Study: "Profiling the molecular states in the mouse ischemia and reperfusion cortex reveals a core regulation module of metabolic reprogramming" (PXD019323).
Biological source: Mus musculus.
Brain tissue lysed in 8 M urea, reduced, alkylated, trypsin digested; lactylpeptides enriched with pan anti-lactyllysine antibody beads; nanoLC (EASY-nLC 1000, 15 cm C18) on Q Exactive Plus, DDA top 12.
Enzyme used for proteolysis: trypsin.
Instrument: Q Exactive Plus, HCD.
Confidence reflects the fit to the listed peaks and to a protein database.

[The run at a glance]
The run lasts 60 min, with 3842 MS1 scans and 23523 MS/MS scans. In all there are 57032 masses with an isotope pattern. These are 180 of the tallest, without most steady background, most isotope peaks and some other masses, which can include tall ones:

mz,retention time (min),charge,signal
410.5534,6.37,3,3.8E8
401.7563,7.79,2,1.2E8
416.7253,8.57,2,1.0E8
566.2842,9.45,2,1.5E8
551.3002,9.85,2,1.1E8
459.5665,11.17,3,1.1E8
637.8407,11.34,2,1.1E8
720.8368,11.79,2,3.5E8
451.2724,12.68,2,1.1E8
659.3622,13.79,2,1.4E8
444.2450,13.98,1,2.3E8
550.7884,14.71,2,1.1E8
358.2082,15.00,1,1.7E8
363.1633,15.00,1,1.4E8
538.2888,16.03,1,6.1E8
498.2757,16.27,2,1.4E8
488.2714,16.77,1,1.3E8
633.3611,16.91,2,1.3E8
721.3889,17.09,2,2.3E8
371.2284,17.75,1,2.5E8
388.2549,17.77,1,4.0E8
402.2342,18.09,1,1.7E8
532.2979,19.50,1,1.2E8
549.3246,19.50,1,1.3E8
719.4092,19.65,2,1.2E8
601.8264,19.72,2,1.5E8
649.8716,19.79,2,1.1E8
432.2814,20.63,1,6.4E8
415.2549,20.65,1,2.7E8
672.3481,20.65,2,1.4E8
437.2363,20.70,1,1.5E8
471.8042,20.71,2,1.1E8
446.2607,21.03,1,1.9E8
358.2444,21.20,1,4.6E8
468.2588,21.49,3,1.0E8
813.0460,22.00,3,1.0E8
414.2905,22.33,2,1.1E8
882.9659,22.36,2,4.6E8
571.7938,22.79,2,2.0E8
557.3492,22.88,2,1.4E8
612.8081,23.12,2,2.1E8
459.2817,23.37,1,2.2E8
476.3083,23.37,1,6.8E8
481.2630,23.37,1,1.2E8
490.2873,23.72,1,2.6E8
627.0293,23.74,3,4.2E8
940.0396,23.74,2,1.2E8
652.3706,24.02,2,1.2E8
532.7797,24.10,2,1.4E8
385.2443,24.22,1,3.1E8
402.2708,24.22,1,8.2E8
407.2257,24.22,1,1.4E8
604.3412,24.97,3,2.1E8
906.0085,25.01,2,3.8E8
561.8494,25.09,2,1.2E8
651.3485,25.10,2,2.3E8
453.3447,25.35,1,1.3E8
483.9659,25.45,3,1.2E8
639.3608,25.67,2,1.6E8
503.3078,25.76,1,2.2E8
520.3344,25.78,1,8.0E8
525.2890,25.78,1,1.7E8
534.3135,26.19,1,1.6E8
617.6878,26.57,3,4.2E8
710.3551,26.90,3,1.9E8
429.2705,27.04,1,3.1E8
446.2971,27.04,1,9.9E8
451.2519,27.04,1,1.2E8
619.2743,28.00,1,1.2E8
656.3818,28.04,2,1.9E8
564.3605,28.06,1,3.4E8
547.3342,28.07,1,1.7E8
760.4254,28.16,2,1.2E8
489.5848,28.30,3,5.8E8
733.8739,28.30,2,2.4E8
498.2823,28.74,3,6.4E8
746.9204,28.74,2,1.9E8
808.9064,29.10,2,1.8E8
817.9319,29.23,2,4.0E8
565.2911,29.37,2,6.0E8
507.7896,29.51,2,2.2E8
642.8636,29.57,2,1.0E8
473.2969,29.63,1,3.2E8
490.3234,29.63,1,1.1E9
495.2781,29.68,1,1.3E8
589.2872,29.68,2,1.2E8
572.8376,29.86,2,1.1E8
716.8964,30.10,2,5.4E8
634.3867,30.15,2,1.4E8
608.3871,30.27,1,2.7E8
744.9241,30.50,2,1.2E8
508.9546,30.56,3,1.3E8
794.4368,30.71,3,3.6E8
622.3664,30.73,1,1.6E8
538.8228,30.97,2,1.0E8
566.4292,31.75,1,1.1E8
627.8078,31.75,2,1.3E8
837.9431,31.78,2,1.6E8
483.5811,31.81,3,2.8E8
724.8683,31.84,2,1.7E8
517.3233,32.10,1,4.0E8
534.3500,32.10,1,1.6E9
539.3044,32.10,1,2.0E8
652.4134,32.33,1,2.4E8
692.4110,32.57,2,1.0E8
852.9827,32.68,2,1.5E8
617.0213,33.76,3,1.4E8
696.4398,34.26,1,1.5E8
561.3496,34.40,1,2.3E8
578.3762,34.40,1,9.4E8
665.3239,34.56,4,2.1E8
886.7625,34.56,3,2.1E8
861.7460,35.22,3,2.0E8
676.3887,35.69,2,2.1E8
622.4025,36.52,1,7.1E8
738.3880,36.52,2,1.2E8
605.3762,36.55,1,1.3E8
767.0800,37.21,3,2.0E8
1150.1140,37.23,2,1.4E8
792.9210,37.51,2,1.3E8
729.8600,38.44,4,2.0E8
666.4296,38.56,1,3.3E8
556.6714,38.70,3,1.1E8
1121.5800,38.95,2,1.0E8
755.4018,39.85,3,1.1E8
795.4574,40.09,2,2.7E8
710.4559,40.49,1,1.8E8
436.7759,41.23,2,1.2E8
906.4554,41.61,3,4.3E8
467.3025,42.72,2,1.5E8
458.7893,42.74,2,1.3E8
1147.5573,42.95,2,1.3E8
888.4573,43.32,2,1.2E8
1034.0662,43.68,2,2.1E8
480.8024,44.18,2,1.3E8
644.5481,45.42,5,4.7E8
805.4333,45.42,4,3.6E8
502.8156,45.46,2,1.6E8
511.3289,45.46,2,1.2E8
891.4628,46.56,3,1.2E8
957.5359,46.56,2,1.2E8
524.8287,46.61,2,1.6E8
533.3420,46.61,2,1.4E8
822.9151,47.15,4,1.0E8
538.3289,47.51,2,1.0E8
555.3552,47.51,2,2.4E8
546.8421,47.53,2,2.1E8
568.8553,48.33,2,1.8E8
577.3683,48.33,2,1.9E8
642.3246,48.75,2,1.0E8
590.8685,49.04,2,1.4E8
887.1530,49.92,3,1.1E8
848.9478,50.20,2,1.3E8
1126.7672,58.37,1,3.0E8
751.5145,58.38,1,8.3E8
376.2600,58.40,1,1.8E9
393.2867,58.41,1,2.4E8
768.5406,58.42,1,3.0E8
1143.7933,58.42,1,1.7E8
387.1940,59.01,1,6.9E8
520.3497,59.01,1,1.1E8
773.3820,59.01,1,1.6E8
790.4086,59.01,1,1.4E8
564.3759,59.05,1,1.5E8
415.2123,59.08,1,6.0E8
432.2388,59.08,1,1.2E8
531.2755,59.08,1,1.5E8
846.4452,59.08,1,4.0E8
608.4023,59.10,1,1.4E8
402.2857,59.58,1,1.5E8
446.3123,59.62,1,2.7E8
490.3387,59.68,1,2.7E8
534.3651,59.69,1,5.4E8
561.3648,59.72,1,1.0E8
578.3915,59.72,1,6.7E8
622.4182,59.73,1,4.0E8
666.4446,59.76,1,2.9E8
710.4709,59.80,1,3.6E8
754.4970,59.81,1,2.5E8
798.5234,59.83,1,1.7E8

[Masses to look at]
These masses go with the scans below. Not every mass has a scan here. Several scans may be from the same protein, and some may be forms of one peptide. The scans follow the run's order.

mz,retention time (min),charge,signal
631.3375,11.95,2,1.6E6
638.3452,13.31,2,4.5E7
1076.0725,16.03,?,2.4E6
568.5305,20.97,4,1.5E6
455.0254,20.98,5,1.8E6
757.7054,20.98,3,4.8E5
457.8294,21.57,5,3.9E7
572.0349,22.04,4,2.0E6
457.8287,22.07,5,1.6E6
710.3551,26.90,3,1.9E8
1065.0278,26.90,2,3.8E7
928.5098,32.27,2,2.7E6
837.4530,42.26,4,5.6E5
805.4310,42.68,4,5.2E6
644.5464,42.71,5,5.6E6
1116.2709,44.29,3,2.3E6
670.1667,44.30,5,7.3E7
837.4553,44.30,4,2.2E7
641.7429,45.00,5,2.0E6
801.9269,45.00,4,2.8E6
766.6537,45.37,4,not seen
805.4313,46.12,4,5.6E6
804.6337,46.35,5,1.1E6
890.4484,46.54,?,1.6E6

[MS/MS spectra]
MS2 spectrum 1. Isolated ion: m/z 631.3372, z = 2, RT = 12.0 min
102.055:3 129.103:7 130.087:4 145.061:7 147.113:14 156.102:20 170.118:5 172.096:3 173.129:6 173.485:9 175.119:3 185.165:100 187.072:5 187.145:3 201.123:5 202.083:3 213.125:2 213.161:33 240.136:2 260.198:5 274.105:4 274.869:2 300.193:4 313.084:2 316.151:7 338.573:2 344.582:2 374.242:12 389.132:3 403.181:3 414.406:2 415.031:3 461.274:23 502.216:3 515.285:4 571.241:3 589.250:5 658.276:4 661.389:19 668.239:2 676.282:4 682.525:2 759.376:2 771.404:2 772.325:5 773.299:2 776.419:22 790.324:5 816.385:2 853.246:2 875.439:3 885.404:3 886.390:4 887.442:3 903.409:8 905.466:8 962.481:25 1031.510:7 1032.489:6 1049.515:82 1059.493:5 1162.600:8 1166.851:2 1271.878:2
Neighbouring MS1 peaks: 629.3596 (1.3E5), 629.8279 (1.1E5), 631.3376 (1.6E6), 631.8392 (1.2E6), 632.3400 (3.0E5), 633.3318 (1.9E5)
Marked peaks:
mz,ion
102.055,imm E
129.103,y1-H2O
130.087,y1-NH3
145.061,internal SG
147.113,y1
173.129,internal LS-CO
185.165,a2
187.072,internal GE
201.123,internal LS
202.083,internal SN
213.161,b2
260.198,y2
274.105,internal SGE
300.193,b3
316.151,internal DK[Lactyl]
374.242,y3
389.132,internal SGED
403.181,internal DK[Lactyl]S
461.274,y4
502.216,internal GEDK[Lactyl]
515.285,internal K[Lactyl]SNI
661.389,y5
776.419,y6
887.442,y7-H2O
905.466,y7
962.481,y8
1031.510,y9-H2O
1032.489,y9-NH3
1049.515,y9
1162.600,y10
Call: VLSGEDK[Lactyl]SNIK, probability 0.90
Protein: Hemoglobin subunit alpha (Hba, P01942) (or a close relative)

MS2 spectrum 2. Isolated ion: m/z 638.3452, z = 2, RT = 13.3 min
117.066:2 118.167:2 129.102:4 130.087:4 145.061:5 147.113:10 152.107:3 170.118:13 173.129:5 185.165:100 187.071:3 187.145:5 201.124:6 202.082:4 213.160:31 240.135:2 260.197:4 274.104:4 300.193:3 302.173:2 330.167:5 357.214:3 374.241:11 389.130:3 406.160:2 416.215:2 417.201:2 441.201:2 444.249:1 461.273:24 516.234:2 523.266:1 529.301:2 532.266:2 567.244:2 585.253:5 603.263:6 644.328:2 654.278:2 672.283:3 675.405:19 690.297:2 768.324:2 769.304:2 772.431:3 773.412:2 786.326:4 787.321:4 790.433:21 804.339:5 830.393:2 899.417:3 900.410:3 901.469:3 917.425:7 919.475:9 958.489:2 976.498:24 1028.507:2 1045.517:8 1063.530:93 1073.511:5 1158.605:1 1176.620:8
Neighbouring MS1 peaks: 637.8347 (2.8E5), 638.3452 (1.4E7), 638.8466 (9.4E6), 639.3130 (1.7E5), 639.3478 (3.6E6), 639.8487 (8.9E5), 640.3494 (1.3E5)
Relative to scan 1, this peptide measures about 14.02 Da heavier. Recurring here: scan 1's b2, b3, y1, y2, y3 and y4. Shifted by that mass: scan 1's y5 to 675.405, y6 to 790.433, y7 to 919.475, y8 to 976.498, y9 to 1063.530.
Marked peaks:
mz,ion
117.066,internal SG-CO
129.102,y1-H2O
130.087,y1-NH3
145.061,internal SG
147.113,y1
173.129,internal LS-CO
185.165,a2
187.071,internal GE
201.124,internal LS
202.082,internal SN
213.160,b2
260.197,y2
274.104,internal SGE
300.193,b3
302.173,internal K[hydroxyisobutyryl]S
330.167,internal DK[hydroxyisobutyryl]
357.214,b4
374.241,y3
389.130,internal SGED
416.215,internal K[hydroxyisobutyryl]SN
417.201,internal DK[hydroxyisobutyryl]S
444.249,y4-NH3
461.273,y4
516.234,internal GEDK[hydroxyisobutyryl]
523.266,y9-H2O(2+)
529.301,internal K[hydroxyisobutyryl]SNI
532.266,y9(2+)
675.405,y5
773.412,y6-NH3
790.433,y6
901.469,y7-H2O
919.475,y7
958.489,y8-H2O
976.498,y8
1045.517,y9-H2O
1063.530,y9
1158.605,y10-H2O
1176.620,y10
Call: VLSGEDK[hydroxyisobutyryl]SNIK, probability 0.90
Protein: Hemoglobin subunit alpha (Hba, P01942) (or a close relative)

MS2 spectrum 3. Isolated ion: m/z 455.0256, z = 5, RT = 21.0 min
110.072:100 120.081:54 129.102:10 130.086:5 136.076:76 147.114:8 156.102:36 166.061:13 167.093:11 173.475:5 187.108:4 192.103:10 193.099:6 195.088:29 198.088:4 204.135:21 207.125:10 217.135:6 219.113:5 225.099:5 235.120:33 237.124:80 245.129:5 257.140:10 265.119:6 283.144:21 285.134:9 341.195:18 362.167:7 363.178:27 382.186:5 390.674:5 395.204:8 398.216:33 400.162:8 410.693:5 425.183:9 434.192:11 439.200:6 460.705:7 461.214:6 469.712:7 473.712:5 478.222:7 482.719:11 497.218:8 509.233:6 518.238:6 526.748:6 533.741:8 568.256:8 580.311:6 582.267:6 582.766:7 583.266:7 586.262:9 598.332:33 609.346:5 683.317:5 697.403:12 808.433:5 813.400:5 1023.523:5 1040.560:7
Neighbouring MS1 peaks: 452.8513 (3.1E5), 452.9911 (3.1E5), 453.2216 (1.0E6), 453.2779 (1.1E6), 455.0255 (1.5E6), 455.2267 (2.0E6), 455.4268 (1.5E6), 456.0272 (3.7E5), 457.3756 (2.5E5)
Marked peaks:
mz,ion
110.072,imm H
120.081,imm F
129.102,y1-H2O
130.086,y1-NH3
136.076,imm Y
147.114,y1
167.093,internal HG-CO
187.108,y2-NH3
195.088,internal HG
204.135,y2
207.125,internal PH-CO
217.135,internal FP-CO
225.099,internal SH
235.120,internal PH
237.124,a2
245.129,internal FP
257.140,internal HF-CO
265.119,b2
285.134,internal HF
341.195,y3
382.186,internal FPH
395.204,internal K[Lactyl]GH
398.216,y4
400.162,internal HFD
497.218,internal PHFD
580.311,y11-H2O(2+)
598.332,y5
683.317,internal PHFDVS
697.403,y6
808.433,y7-NH3
813.400,y15(2+)
1023.523,y10-NH3
1040.560,y10
Call: TYFPHFDVSHGSAQVK[Lactyl]GHGK, probability 0.90
Protein: Hemoglobin subunit alpha (Hba, P01942) (or a close relative)

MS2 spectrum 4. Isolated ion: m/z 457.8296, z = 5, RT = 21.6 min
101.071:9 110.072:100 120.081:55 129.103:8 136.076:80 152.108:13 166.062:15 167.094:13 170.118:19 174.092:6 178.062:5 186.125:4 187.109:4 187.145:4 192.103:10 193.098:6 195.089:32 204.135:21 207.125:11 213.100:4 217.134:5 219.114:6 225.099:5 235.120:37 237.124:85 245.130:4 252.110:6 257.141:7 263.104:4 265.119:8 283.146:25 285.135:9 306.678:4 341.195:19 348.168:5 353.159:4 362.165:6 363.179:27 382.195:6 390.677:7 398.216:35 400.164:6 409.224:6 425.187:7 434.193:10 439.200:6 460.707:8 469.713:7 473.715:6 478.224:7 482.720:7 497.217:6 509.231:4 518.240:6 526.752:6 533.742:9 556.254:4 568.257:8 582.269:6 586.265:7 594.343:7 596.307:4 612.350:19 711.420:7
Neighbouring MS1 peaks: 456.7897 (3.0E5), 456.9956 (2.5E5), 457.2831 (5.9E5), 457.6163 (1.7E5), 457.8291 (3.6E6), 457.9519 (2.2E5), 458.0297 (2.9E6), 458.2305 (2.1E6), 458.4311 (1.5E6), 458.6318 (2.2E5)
Marked peaks:
mz,ion
101.071,imm Q
110.072,imm H
120.081,imm F
129.103,y1-H2O
136.076,imm Y
167.094,internal HG-CO
186.125,y2-H2O
187.109,y2-NH3
195.089,internal HG
204.135,y2
207.125,internal PH-CO
217.134,internal FP-CO
225.099,internal SH
235.120,internal PH
237.124,a2
245.130,internal FP
252.110,internal GHG
257.141,internal HF-CO
263.104,internal FD
265.119,b2
285.135,internal HF
306.678,y5(2+)
341.195,y3
353.159,internal HGSA
398.216,y4
400.164,internal HFD
409.224,internal K[hydroxyisobutyryl]GH
497.217,internal PHFD
612.350,y5
711.420,y6
Call: TYFPHFDVSHGSAQVK[hydroxyisobutyryl]GHGK, probability 0.40
Protein: Hemoglobin subunit alpha (Hba, P01942) (or a close relative), if the peptide is right

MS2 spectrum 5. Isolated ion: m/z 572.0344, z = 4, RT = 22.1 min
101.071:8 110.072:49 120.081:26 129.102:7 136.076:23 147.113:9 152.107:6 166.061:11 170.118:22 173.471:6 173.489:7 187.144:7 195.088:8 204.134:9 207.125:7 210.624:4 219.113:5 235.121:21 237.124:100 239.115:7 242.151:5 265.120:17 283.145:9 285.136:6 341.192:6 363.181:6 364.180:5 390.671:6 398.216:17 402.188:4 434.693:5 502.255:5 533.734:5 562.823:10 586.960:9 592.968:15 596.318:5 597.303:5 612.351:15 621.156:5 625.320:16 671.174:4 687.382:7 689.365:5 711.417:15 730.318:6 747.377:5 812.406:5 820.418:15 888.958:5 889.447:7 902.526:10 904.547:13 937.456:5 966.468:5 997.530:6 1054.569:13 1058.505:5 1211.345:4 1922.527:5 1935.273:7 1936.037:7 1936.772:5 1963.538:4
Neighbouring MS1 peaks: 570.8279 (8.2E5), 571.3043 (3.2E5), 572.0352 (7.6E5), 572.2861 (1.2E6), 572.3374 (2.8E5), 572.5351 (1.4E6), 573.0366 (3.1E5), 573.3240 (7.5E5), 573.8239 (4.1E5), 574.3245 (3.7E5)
Against scan 3, this peptide measures about 14.02 Da heavier. Recurring here: scan 3's b2, y1, y2, y3 and y4. Shifted by that mass, divided by the ion's charge: scan 3's y5 to 612.351, y6 to 711.417, y10 to 1054.569, y15(2+) to 820.418.
Marked peaks:
mz,ion
101.071,imm Q
110.072,imm H
120.081,imm F
129.102,y1-H2O
136.076,imm Y
147.113,y1
195.088,internal HG
204.134,y2
207.125,internal PH-CO
235.121,internal PH
237.124,a2
265.120,b2
285.136,internal HF
341.192,y3
398.216,y4
592.968,y16(3+)
596.318,y11(2+)
612.351,y5
625.320,y17(3+)
689.365,y13(2+)
711.417,y6
820.418,y15(2+)
888.958,y16(2+)
937.456,y17(2+)
997.530,y9
1054.569,y10
Call: TYFPHFDVSHGSAQVK[hydroxyisobutyryl]GHGK, probability 0.90
Protein: Hemoglobin subunit alpha (Hba, P01942) (or a close relative)

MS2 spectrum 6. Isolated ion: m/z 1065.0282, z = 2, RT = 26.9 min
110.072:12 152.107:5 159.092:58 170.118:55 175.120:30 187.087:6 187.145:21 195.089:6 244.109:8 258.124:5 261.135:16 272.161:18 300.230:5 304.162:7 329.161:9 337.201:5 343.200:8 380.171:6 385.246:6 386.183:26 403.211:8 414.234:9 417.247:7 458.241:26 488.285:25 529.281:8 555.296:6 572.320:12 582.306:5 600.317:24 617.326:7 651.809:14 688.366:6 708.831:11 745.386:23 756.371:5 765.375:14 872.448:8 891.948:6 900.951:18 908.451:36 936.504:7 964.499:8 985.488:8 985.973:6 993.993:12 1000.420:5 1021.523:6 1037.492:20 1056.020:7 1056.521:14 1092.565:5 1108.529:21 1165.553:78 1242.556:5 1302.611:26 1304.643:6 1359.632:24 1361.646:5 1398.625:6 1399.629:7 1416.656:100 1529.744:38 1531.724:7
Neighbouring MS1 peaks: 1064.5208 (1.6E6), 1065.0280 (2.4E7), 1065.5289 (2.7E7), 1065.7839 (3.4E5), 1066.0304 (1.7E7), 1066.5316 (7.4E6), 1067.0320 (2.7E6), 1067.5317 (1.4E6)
Marked peaks:
mz,ion
110.072,imm H
159.092,imm W
175.120,y1
195.089,internal GH
244.109,internal WG
258.124,internal AW
272.161,internal GK[hydroxyisobutyryl]
304.162,y2
329.161,b3
385.246,internal GK[hydroxyisobutyryl]I
386.183,b4
417.247,y3
458.241,internal WGK[hydroxyisobutyryl]
488.285,y4
529.281,internal AWGK[hydroxyisobutyryl]
572.320,a5
582.306,b5-H2O
600.317,b5
617.326,y5
651.809,y12(2+)
688.366,y6
708.831,y14(2+)
745.386,y7
756.371,y15-H2O(2+)
765.375,y15(2+)
872.448,y16(2+)
891.948,y17-H2O(2+)
900.951,y17(2+)
908.451,y8
936.504,a9
964.499,b9
993.993,y18(2+)
1021.523,b10
1037.492,y9
1056.020,precursor-H2O(2+)
1056.521,precursor-NH3(2+)
1092.565,b11
1108.529,y10
1165.553,y11
1302.611,y12
1359.632,y13
1399.629,y14-NH3
1416.656,y14
1529.744,y15
Call: AAWGK[hydroxyisobutyryl]IGGHGAEYGAEALER, probability 0.90
Protein: Hemoglobin subunit alpha (Hba, P01942) (or a close relative)

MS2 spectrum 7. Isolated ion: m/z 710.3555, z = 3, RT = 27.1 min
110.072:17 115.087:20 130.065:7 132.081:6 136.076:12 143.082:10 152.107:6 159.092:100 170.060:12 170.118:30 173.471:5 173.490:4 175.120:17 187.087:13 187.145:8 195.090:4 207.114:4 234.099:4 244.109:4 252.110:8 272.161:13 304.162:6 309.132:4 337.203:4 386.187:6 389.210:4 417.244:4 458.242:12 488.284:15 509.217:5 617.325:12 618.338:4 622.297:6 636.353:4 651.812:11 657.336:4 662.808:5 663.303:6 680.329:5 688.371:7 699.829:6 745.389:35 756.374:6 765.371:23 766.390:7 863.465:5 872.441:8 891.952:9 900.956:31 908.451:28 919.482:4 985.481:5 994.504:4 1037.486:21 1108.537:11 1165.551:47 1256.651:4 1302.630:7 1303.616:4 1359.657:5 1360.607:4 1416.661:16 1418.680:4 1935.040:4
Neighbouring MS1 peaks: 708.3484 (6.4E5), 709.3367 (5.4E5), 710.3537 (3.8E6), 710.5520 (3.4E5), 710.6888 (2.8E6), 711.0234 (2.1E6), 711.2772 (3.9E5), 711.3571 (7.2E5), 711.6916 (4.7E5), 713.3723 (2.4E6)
Same neutral mass as scan 6, at another charge and at about the same time. Recurring here: scan 6's y10, y11, y12, y12(2+), y14, y15(2+), y16(2+) and y17(2+).
Marked peaks:
mz,ion
110.072,imm H
115.087,a2
136.076,imm Y
143.082,b2
159.092,imm W
175.120,y1
195.090,internal GH
244.109,internal WG
252.110,internal GGH
272.161,internal GK[hydroxyisobutyryl]
304.162,y2
309.132,internal GGHG
386.187,b4
417.244,y3
458.242,internal WGK[hydroxyisobutyryl]
488.284,y4
617.325,y5
651.812,y12(2+)
680.329,y13(2+)
688.371,y6
699.829,y14-H2O(2+)
745.389,y7
756.374,y15-H2O(2+)
765.371,y15(2+)
872.441,y16(2+)
891.952,y17-H2O(2+)
900.956,y17(2+)
908.451,y8
985.481,y18-NH3(2+)
1037.486,y9
1108.537,y10
1165.551,y11
1302.630,y12
1416.661,y14
Call: AAWGK[hydroxyisobutyryl]IGGHGAEYGAEALER, probability 0.90
Protein: Hemoglobin subunit alpha (Hba, P01942) (or a close relative)

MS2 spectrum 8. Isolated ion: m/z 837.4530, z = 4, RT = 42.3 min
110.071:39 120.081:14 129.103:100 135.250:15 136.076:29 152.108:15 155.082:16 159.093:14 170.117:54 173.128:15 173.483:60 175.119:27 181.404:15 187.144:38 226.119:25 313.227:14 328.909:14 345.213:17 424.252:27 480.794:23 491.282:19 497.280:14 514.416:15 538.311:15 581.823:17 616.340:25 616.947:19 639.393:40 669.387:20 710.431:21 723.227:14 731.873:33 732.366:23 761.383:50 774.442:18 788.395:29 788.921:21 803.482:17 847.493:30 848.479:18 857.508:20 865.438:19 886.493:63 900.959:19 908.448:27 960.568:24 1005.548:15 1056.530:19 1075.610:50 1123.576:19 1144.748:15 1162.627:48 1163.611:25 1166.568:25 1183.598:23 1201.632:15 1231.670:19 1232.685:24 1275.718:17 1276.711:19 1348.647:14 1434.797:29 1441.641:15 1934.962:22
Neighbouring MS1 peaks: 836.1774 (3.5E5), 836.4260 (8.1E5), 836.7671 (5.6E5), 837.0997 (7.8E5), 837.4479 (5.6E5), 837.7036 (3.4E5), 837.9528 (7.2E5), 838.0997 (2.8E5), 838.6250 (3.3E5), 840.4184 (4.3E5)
Marked peaks:
mz,ion
110.071,imm H
175.119,y1
226.119,internal PGA
424.252,y6(2+)
480.794,y7(2+)
538.311,y8(2+)
581.823,y9(2+)
639.393,y4
669.387,b7
710.431,y5
731.873,b15(2+)
788.395,b16(2+)
847.493,y6
865.438,b18(2+)
886.493,y16(2+)
900.959,b19(2+)
960.568,y7
1075.610,y8
1162.627,y9
1232.685,b13
1275.718,y10
1276.711,y10 M+1
Call: KVADALANAAGHLDDLPGALSALSDLHAHK[hydroxyisobutyryl]LR, probability 0.40
Protein: a variant or close relative of Hemoglobin subunit alpha (Hba, P01942), if the peptide is right

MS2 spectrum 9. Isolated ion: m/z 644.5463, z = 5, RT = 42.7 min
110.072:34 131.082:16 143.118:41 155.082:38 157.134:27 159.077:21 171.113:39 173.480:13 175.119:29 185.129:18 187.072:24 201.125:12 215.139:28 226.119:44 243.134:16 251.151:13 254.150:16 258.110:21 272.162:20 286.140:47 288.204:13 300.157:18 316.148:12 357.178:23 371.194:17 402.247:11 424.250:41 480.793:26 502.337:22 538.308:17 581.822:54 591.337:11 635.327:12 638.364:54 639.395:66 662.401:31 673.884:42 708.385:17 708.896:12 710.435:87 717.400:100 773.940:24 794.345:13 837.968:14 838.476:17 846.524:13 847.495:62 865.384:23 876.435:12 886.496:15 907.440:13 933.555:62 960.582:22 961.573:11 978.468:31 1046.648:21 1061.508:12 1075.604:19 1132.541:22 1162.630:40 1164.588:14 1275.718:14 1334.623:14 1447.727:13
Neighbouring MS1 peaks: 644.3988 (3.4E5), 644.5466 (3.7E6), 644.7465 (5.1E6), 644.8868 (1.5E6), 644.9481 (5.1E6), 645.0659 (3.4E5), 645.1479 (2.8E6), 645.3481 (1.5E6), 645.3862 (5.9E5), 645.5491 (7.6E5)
Marked peaks:
mz,ion
110.072,imm H
131.082,internal SA-CO
143.118,a2
155.082,internal PG
157.134,internal AL-CO
159.077,internal SA
171.113,b2
175.119,y1
185.129,internal AL
187.072,internal AD
201.125,internal LS
226.119,internal PGA
251.151,internal HL
254.150,internal ALS-H2O
258.110,internal ADA
272.162,internal ALS
286.140,b3
288.204,y2
300.157,internal DAL
357.178,b4
371.194,internal ADAL
424.250,y6(2+)
480.793,y7(2+)
502.337,y3
538.308,y8(2+)
581.822,y9(2+)
591.337,y16(3+)
638.364,y10(2+)
639.395,y4
673.884,y11(2+)
708.385,y12-H2O(2+)
710.435,y5
717.400,y12(2+)
773.940,y13(2+)
837.968,y15(2+)
838.476,y15(2+) M+1
847.495,y6
886.496,y16(2+)
960.582,y7
1075.604,y8
1162.630,y9
1275.718,y10
1447.727,b15
Call: VADALANAAGHLDDLPGALSALSDLHAHK[hydroxyisobutyryl]LR, probability 0.90
Protein: a variant or close relative of Hemoglobin subunit alpha (Hba, P01942)

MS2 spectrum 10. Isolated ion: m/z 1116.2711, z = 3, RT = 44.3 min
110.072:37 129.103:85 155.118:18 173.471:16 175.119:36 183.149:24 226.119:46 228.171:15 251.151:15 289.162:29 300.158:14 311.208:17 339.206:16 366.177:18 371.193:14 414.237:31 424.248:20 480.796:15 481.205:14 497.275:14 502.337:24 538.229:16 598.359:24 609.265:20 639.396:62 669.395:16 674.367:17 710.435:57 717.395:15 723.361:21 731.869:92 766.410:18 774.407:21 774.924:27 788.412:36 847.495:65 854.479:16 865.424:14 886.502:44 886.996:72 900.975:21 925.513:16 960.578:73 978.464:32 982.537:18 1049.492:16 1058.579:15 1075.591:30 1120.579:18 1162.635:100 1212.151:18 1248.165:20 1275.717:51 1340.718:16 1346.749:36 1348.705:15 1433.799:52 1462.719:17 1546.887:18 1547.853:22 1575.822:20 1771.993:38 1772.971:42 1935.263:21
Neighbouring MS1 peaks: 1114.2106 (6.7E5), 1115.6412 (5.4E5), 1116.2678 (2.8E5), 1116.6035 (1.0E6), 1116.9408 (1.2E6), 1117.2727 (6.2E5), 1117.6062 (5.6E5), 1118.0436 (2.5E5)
Against scan 9, this peptide measures about 128.10 Da heavier. Shared peaks include that scan's y6(2+), y7, y7(2+), y8, y9, y10, y12(2+) and y16(2+). Moved by the same mass: that scan's b3 to 414.237 (b4 here), b15 to 1575.822 (b16 here).
Marked peaks:
mz,ion
110.072,imm H
175.119,y1
226.119,internal PGA
228.171,b2
251.151,internal HL
300.158,internal DAL
339.206,internal LPGA
366.177,internal HLD
371.193,internal ADAL
414.237,b4
424.248,y6(2+)
480.796,y7(2+)
481.205,internal HLDD
497.275,internal PGALSA
502.337,y3
598.359,b6
639.396,y4
669.395,b7
674.367,b14(2+)
710.435,y5
717.395,y12(2+)
723.361,b15-NH3(2+)
731.869,b15(2+)
766.410,b8-NH3
788.412,b16(2+)
847.495,y6
854.479,b9
886.502,y16(2+)
900.975,b19(2+)
925.513,b10
960.578,y7
982.537,b11
1058.579,y8-NH3
1075.591,y8
1162.635,y9
1275.717,y10
1346.749,y11
1433.799,y12
1462.719,b15
1546.887,y13
1575.822,b16
1771.993,y16
Call: KVADALANAAGHLDDLPGALSALSDLHAHK[hydroxyisobutyryl]LR, probability 0.90
Protein: a variant or close relative of Hemoglobin subunit alpha (Hba, P01942)

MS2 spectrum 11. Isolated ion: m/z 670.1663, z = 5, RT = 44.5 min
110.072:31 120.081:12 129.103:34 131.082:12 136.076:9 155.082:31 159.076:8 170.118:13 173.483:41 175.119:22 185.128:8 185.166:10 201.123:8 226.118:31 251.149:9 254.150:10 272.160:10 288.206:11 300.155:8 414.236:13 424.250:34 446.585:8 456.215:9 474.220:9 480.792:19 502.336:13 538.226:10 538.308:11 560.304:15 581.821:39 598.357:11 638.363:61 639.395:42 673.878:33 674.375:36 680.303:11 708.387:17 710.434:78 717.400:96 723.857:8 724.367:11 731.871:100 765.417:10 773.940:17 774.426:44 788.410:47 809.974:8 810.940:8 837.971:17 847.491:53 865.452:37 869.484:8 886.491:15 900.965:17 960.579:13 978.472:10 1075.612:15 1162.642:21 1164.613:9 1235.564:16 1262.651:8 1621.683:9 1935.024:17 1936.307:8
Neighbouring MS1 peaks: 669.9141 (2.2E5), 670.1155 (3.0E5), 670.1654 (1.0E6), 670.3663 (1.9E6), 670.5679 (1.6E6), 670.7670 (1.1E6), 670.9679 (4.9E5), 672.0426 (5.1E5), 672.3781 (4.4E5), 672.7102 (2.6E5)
Same neutral mass as scan 10, in a different charge state and at about the same time. The peaks in common include that scan's y6, y6(2+), y7, y7(2+), y8, y9, y12(2+) and y16(2+).
Marked peaks:
mz,ion
110.072,imm H
131.082,internal SA-CO
155.082,internal PG
159.076,internal SA
175.119,y1
185.128,internal AL
201.123,internal LS
226.118,internal PGA
251.149,internal HL
254.150,internal ALS-H2O
272.160,internal ALS
288.206,y2
300.155,internal DAL
414.236,b4
424.250,y6(2+)
480.792,y7(2+)
502.336,y3
538.308,y8(2+)
560.304,b12(2+)
581.821,y9(2+)
598.357,b6
638.363,y10(2+)
639.395,y4
673.878,y11(2+)
674.375,y11(2+) M+1
708.387,y12-H2O(2+)
710.434,y5
717.400,y12(2+)
731.871,b15(2+)
773.940,y13(2+)
788.410,b16(2+)
837.971,y15(2+)
847.491,y6
865.452,b18(2+)
886.491,y16(2+)
900.965,b19(2+)
960.579,y7
1075.612,y8
1162.642,y9
Call: KVADALANAAGHLDDLPGALSALSDLHAHK[hydroxyisobutyryl]LR, probability 0.90
Protein: a variant or close relative of Hemoglobin subunit alpha (Hba, P01942)

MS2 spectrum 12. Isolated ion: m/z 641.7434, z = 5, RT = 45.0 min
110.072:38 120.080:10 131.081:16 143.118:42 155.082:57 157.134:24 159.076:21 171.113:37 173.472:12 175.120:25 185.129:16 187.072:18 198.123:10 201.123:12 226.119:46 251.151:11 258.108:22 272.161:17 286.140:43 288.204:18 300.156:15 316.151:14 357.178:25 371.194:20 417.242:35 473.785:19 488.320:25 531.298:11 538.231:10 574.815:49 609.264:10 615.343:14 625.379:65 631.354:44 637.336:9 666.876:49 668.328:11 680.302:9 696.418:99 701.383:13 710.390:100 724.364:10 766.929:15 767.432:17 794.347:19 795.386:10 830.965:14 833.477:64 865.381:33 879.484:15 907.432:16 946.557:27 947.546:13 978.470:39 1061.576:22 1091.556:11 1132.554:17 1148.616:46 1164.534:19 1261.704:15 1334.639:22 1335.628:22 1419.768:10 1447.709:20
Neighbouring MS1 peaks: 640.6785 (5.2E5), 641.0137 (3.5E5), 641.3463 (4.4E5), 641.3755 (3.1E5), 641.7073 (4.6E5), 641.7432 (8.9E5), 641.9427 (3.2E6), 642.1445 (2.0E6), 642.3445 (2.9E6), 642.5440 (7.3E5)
Relative to scan 9, this peptide measures about 14.01 Da lighter. Shared peaks include that scan's b2, b3, b4, b15, y1 and y2. Moved by the same mass, divided by the ion's charge: scan 9's y3 to 488.320, y4 to 625.379, y5 to 696.418, y6 to 833.477, y6(2+) to 417.242.
Marked peaks:
mz,ion
110.072,imm H
131.081,internal SA-CO
143.118,a2
155.082,internal PG
157.134,internal AL-CO
159.076,internal SA
171.113,b2
175.120,y1
185.129,internal AL
187.072,internal AD
201.123,internal LS
226.119,internal PGA
251.151,internal HL
258.108,internal ADA
272.161,internal ALS
286.140,b3
288.204,y2
300.156,internal DAL
316.151,internal LSD
357.178,b4
371.194,internal ADAL
417.242,y6(2+)
473.785,y7(2+)
488.320,y3
531.298,y8(2+)
574.815,y9(2+)
625.379,y4
631.354,y10(2+)
637.336,b7-H2O
666.876,y11(2+)
696.418,y5
701.383,y12-H2O(2+)
710.390,y12(2+)
724.364,b15(2+)
766.929,y13(2+)
767.432,y13(2+) M+1
830.965,y15(2+)
833.477,y6
879.484,y16(2+)
946.557,y7
1061.576,y8
1148.616,y9
1261.704,y10
1334.639,b14
1419.768,y12
1447.709,b15
Call: VADALANAAGHLDDLPGALSALSDLHAHK[Lactyl]LR, probability 0.90
Protein: a variant or close relative of Hemoglobin subunit alpha (Hba, P01942)

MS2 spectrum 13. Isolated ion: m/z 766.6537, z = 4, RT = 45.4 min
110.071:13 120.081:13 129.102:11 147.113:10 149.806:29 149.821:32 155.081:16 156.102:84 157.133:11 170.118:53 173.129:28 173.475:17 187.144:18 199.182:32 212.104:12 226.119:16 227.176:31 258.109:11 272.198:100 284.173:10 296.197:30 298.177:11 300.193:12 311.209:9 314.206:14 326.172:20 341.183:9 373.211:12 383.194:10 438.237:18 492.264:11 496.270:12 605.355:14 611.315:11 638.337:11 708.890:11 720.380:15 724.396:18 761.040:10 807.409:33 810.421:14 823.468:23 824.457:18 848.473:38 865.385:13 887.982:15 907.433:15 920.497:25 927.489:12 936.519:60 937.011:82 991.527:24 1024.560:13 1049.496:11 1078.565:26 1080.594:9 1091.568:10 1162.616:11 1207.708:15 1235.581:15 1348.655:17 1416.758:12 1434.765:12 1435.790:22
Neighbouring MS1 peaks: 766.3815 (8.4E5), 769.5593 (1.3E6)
Marked peaks:
mz,ion
110.071,imm H
129.102,y1-H2O
147.113,y1
173.129,a1
226.119,internal PGA
258.109,internal ADA
272.198,a2
284.173,y2
300.193,b2
326.172,internal DLP
383.194,internal DLPG
492.264,y4
496.270,y9(2+)
605.355,y5
708.890,y14(2+)
720.380,y6
724.396,b7-NH3
807.409,y7
920.497,y8
927.489,b28(3+)
937.011,y18(2+)
991.527,y9
1078.565,y10
1416.758,y14
Call: K[Lactyl]VADALANAAGHLDDLPGALSALSDLHAHK, probability 0.40
Protein: a variant or close relative of Hemoglobin subunit alpha (Hba, P01942), if the peptide is right

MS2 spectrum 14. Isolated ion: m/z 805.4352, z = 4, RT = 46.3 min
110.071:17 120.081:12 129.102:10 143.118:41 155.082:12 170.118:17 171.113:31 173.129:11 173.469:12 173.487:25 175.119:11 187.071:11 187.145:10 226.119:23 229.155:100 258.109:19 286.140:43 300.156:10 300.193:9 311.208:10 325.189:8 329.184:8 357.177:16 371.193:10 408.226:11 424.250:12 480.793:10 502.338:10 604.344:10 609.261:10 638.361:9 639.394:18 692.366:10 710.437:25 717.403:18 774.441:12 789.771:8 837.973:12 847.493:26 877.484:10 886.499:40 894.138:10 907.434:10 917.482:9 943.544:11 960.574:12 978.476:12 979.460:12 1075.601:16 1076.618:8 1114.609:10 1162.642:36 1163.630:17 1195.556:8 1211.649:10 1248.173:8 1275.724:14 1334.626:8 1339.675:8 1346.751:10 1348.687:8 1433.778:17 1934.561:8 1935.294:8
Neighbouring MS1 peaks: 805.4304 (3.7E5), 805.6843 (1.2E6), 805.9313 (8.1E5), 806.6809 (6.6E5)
The same neutral mass as scan 9, at another charge, but 4 min later. The peaks in common include that scan's y7(2+), y8, y9, y10, y10(2+), y12(2+), y15(2+) and y16(2+).
Marked peaks:
mz,ion
110.071,imm H
143.118,a2
155.082,internal PG
171.113,b2
175.119,y1
187.071,internal AD
226.119,internal PGA
258.109,internal ADA
286.140,b3
300.156,internal DAL
329.184,a4
357.177,b4
371.193,internal ADAL
424.250,y6(2+)
480.793,y7(2+)
502.338,y3
638.361,y10(2+)
639.394,y4
710.437,y5
717.403,y12(2+)
837.973,y15(2+)
847.493,y6
877.484,y16-H2O(2+)
886.499,y16(2+)
943.544,y7-NH3
960.574,y7
1075.601,y8
1114.609,y20(2+)
1162.642,y9
1211.649,y22(2+)
1275.724,y10
1334.626,b14
1346.751,y11
1433.778,y12
Call: VADALANAAGHLDDLPGALSALSDLHAHK[hydroxyisobutyryl]LR, probability 0.90
Protein: a variant or close relative of Hemoglobin subunit alpha (Hba, P01942)

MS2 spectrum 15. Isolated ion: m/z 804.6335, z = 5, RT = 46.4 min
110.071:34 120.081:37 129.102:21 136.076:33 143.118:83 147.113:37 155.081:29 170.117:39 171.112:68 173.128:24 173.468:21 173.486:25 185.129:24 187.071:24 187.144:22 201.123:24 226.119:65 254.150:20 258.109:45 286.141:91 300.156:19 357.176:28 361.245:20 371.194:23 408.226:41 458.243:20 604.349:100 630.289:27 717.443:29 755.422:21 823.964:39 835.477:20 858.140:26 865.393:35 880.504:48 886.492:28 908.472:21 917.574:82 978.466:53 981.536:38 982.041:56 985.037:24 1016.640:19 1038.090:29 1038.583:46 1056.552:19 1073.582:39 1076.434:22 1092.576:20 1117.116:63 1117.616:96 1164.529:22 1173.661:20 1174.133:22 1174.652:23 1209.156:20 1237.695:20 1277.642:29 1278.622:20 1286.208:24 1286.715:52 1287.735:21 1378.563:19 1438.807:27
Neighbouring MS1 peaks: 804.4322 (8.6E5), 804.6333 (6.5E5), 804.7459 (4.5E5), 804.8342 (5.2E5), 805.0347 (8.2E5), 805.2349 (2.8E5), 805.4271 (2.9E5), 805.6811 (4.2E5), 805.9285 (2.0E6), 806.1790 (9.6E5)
Marked peaks:
mz,ion
110.071,imm H
120.081,imm F
129.102,y1-H2O
143.118,a2
147.113,y1
155.081,internal PG
171.112,b2
173.128,internal LS-CO
185.129,internal AL
187.071,internal AD
201.123,internal LS
226.119,internal PGA
254.150,y4(2+)
258.109,internal ADA
286.141,b3
300.156,internal DAL
357.176,b4
371.194,internal ADAL
408.226,y3
458.243,internal PVNF
604.349,y5
755.422,y12(2+)
823.964,y13(2+)
880.504,y14(2+)
981.536,y16(2+)
982.041,y16(2+) M+1
1038.090,y17(2+)
1038.583,y17(2+) M+1
1073.582,y18(2+)
1117.116,y19(2+)
1117.616,y19(2+) M+1
1173.661,y20(2+)
1209.156,y21(2+)
1237.695,y22(2+)
1286.208,y23(2+)
1286.715,y23(2+) M+1
1438.807,y11
Call: VADALANAAGHLDDLPGALSALSDLHAHK[hydroxyisobutyryl]LRVDPVNFK via the M+1 peak, probability 0.90
Protein: a variant or close relative of Hemoglobin subunit alpha (Hba, P01942)

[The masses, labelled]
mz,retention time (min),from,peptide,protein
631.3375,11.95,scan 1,VLSGEDK[Lactyl]SNIK,Hba (or a close relative)
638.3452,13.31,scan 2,VLSGEDK[hydroxyisobutyryl]SNIK,Hba (or a close relative)
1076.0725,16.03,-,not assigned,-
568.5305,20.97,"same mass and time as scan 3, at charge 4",TYFPHFDVSHGSAQVK[Lactyl]GHGK,Hba (or a close relative)
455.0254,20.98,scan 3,TYFPHFDVSHGSAQVK[Lactyl]GHGK,Hba (or a close relative)
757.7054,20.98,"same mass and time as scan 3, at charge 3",TYFPHFDVSHGSAQVK[Lactyl]GHGK,Hba (or a close relative)
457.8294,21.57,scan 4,TYFPHFDVSHGSAQVK[hydroxyisobutyryl]GHGK (only a guess),"Hba (or a close relative), if the peptide is right"
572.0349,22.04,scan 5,TYFPHFDVSHGSAQVK[hydroxyisobutyryl]GHGK,Hba (or a close relative)
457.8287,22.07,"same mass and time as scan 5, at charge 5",TYFPHFDVSHGSAQVK[hydroxyisobutyryl]GHGK,Hba (or a close relative)
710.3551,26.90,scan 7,AAWGK[hydroxyisobutyryl]IGGHGAEYGAEALER,Hba (or a close relative)
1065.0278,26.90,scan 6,AAWGK[hydroxyisobutyryl]IGGHGAEYGAEALER,Hba (or a close relative)
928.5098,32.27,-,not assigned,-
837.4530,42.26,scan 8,KVADALANAAGHLDDLPGALSALSDLHAHK[hydroxyisobutyryl]LR (only a guess),"a variant or close relative of Hba, if the peptide is right"
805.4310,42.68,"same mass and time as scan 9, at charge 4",VADALANAAGHLDDLPGALSALSDLHAHK[hydroxyisobutyryl]LR,a variant or close relative of Hba
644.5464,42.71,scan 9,VADALANAAGHLDDLPGALSALSDLHAHK[hydroxyisobutyryl]LR,a variant or close relative of Hba
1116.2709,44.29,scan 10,KVADALANAAGHLDDLPGALSALSDLHAHK[hydroxyisobutyryl]LR,a variant or close relative of Hba
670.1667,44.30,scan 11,KVADALANAAGHLDDLPGALSALSDLHAHK[hydroxyisobutyryl]LR,a variant or close relative of Hba
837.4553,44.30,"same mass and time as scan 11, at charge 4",KVADALANAAGHLDDLPGALSALSDLHAHK[hydroxyisobutyryl]LR,a variant or close relative of Hba
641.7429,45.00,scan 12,VADALANAAGHLDDLPGALSALSDLHAHK[Lactyl]LR,a variant or close relative of Hba
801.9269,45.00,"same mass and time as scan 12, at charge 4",VADALANAAGHLDDLPGALSALSDLHAHK[Lactyl]LR,a variant or close relative of Hba
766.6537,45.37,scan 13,K[Lactyl]VADALANAAGHLDDLPGALSALSDLHAHK (only a guess),"a variant or close relative of Hba, if the peptide is right"
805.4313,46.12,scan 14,VADALANAAGHLDDLPGALSALSDLHAHK[hydroxyisobutyryl]LR,a variant or close relative of Hba
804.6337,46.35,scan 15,VADALANAAGHLDDLPGALSALSDLHAHK[hydroxyisobutyryl]LRVDPVNFK via the M+1 peak,a variant or close relative of Hba
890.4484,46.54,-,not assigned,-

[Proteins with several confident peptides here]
- Scans 1, 2, 3, 5, 6, 7, 9, 10, 11, 12, 14 and 15: 6 peptides of Hemoglobin subunit alpha (Hba, P01942) or of its close relatives. Scans 4, 8 and 13 may belong here too.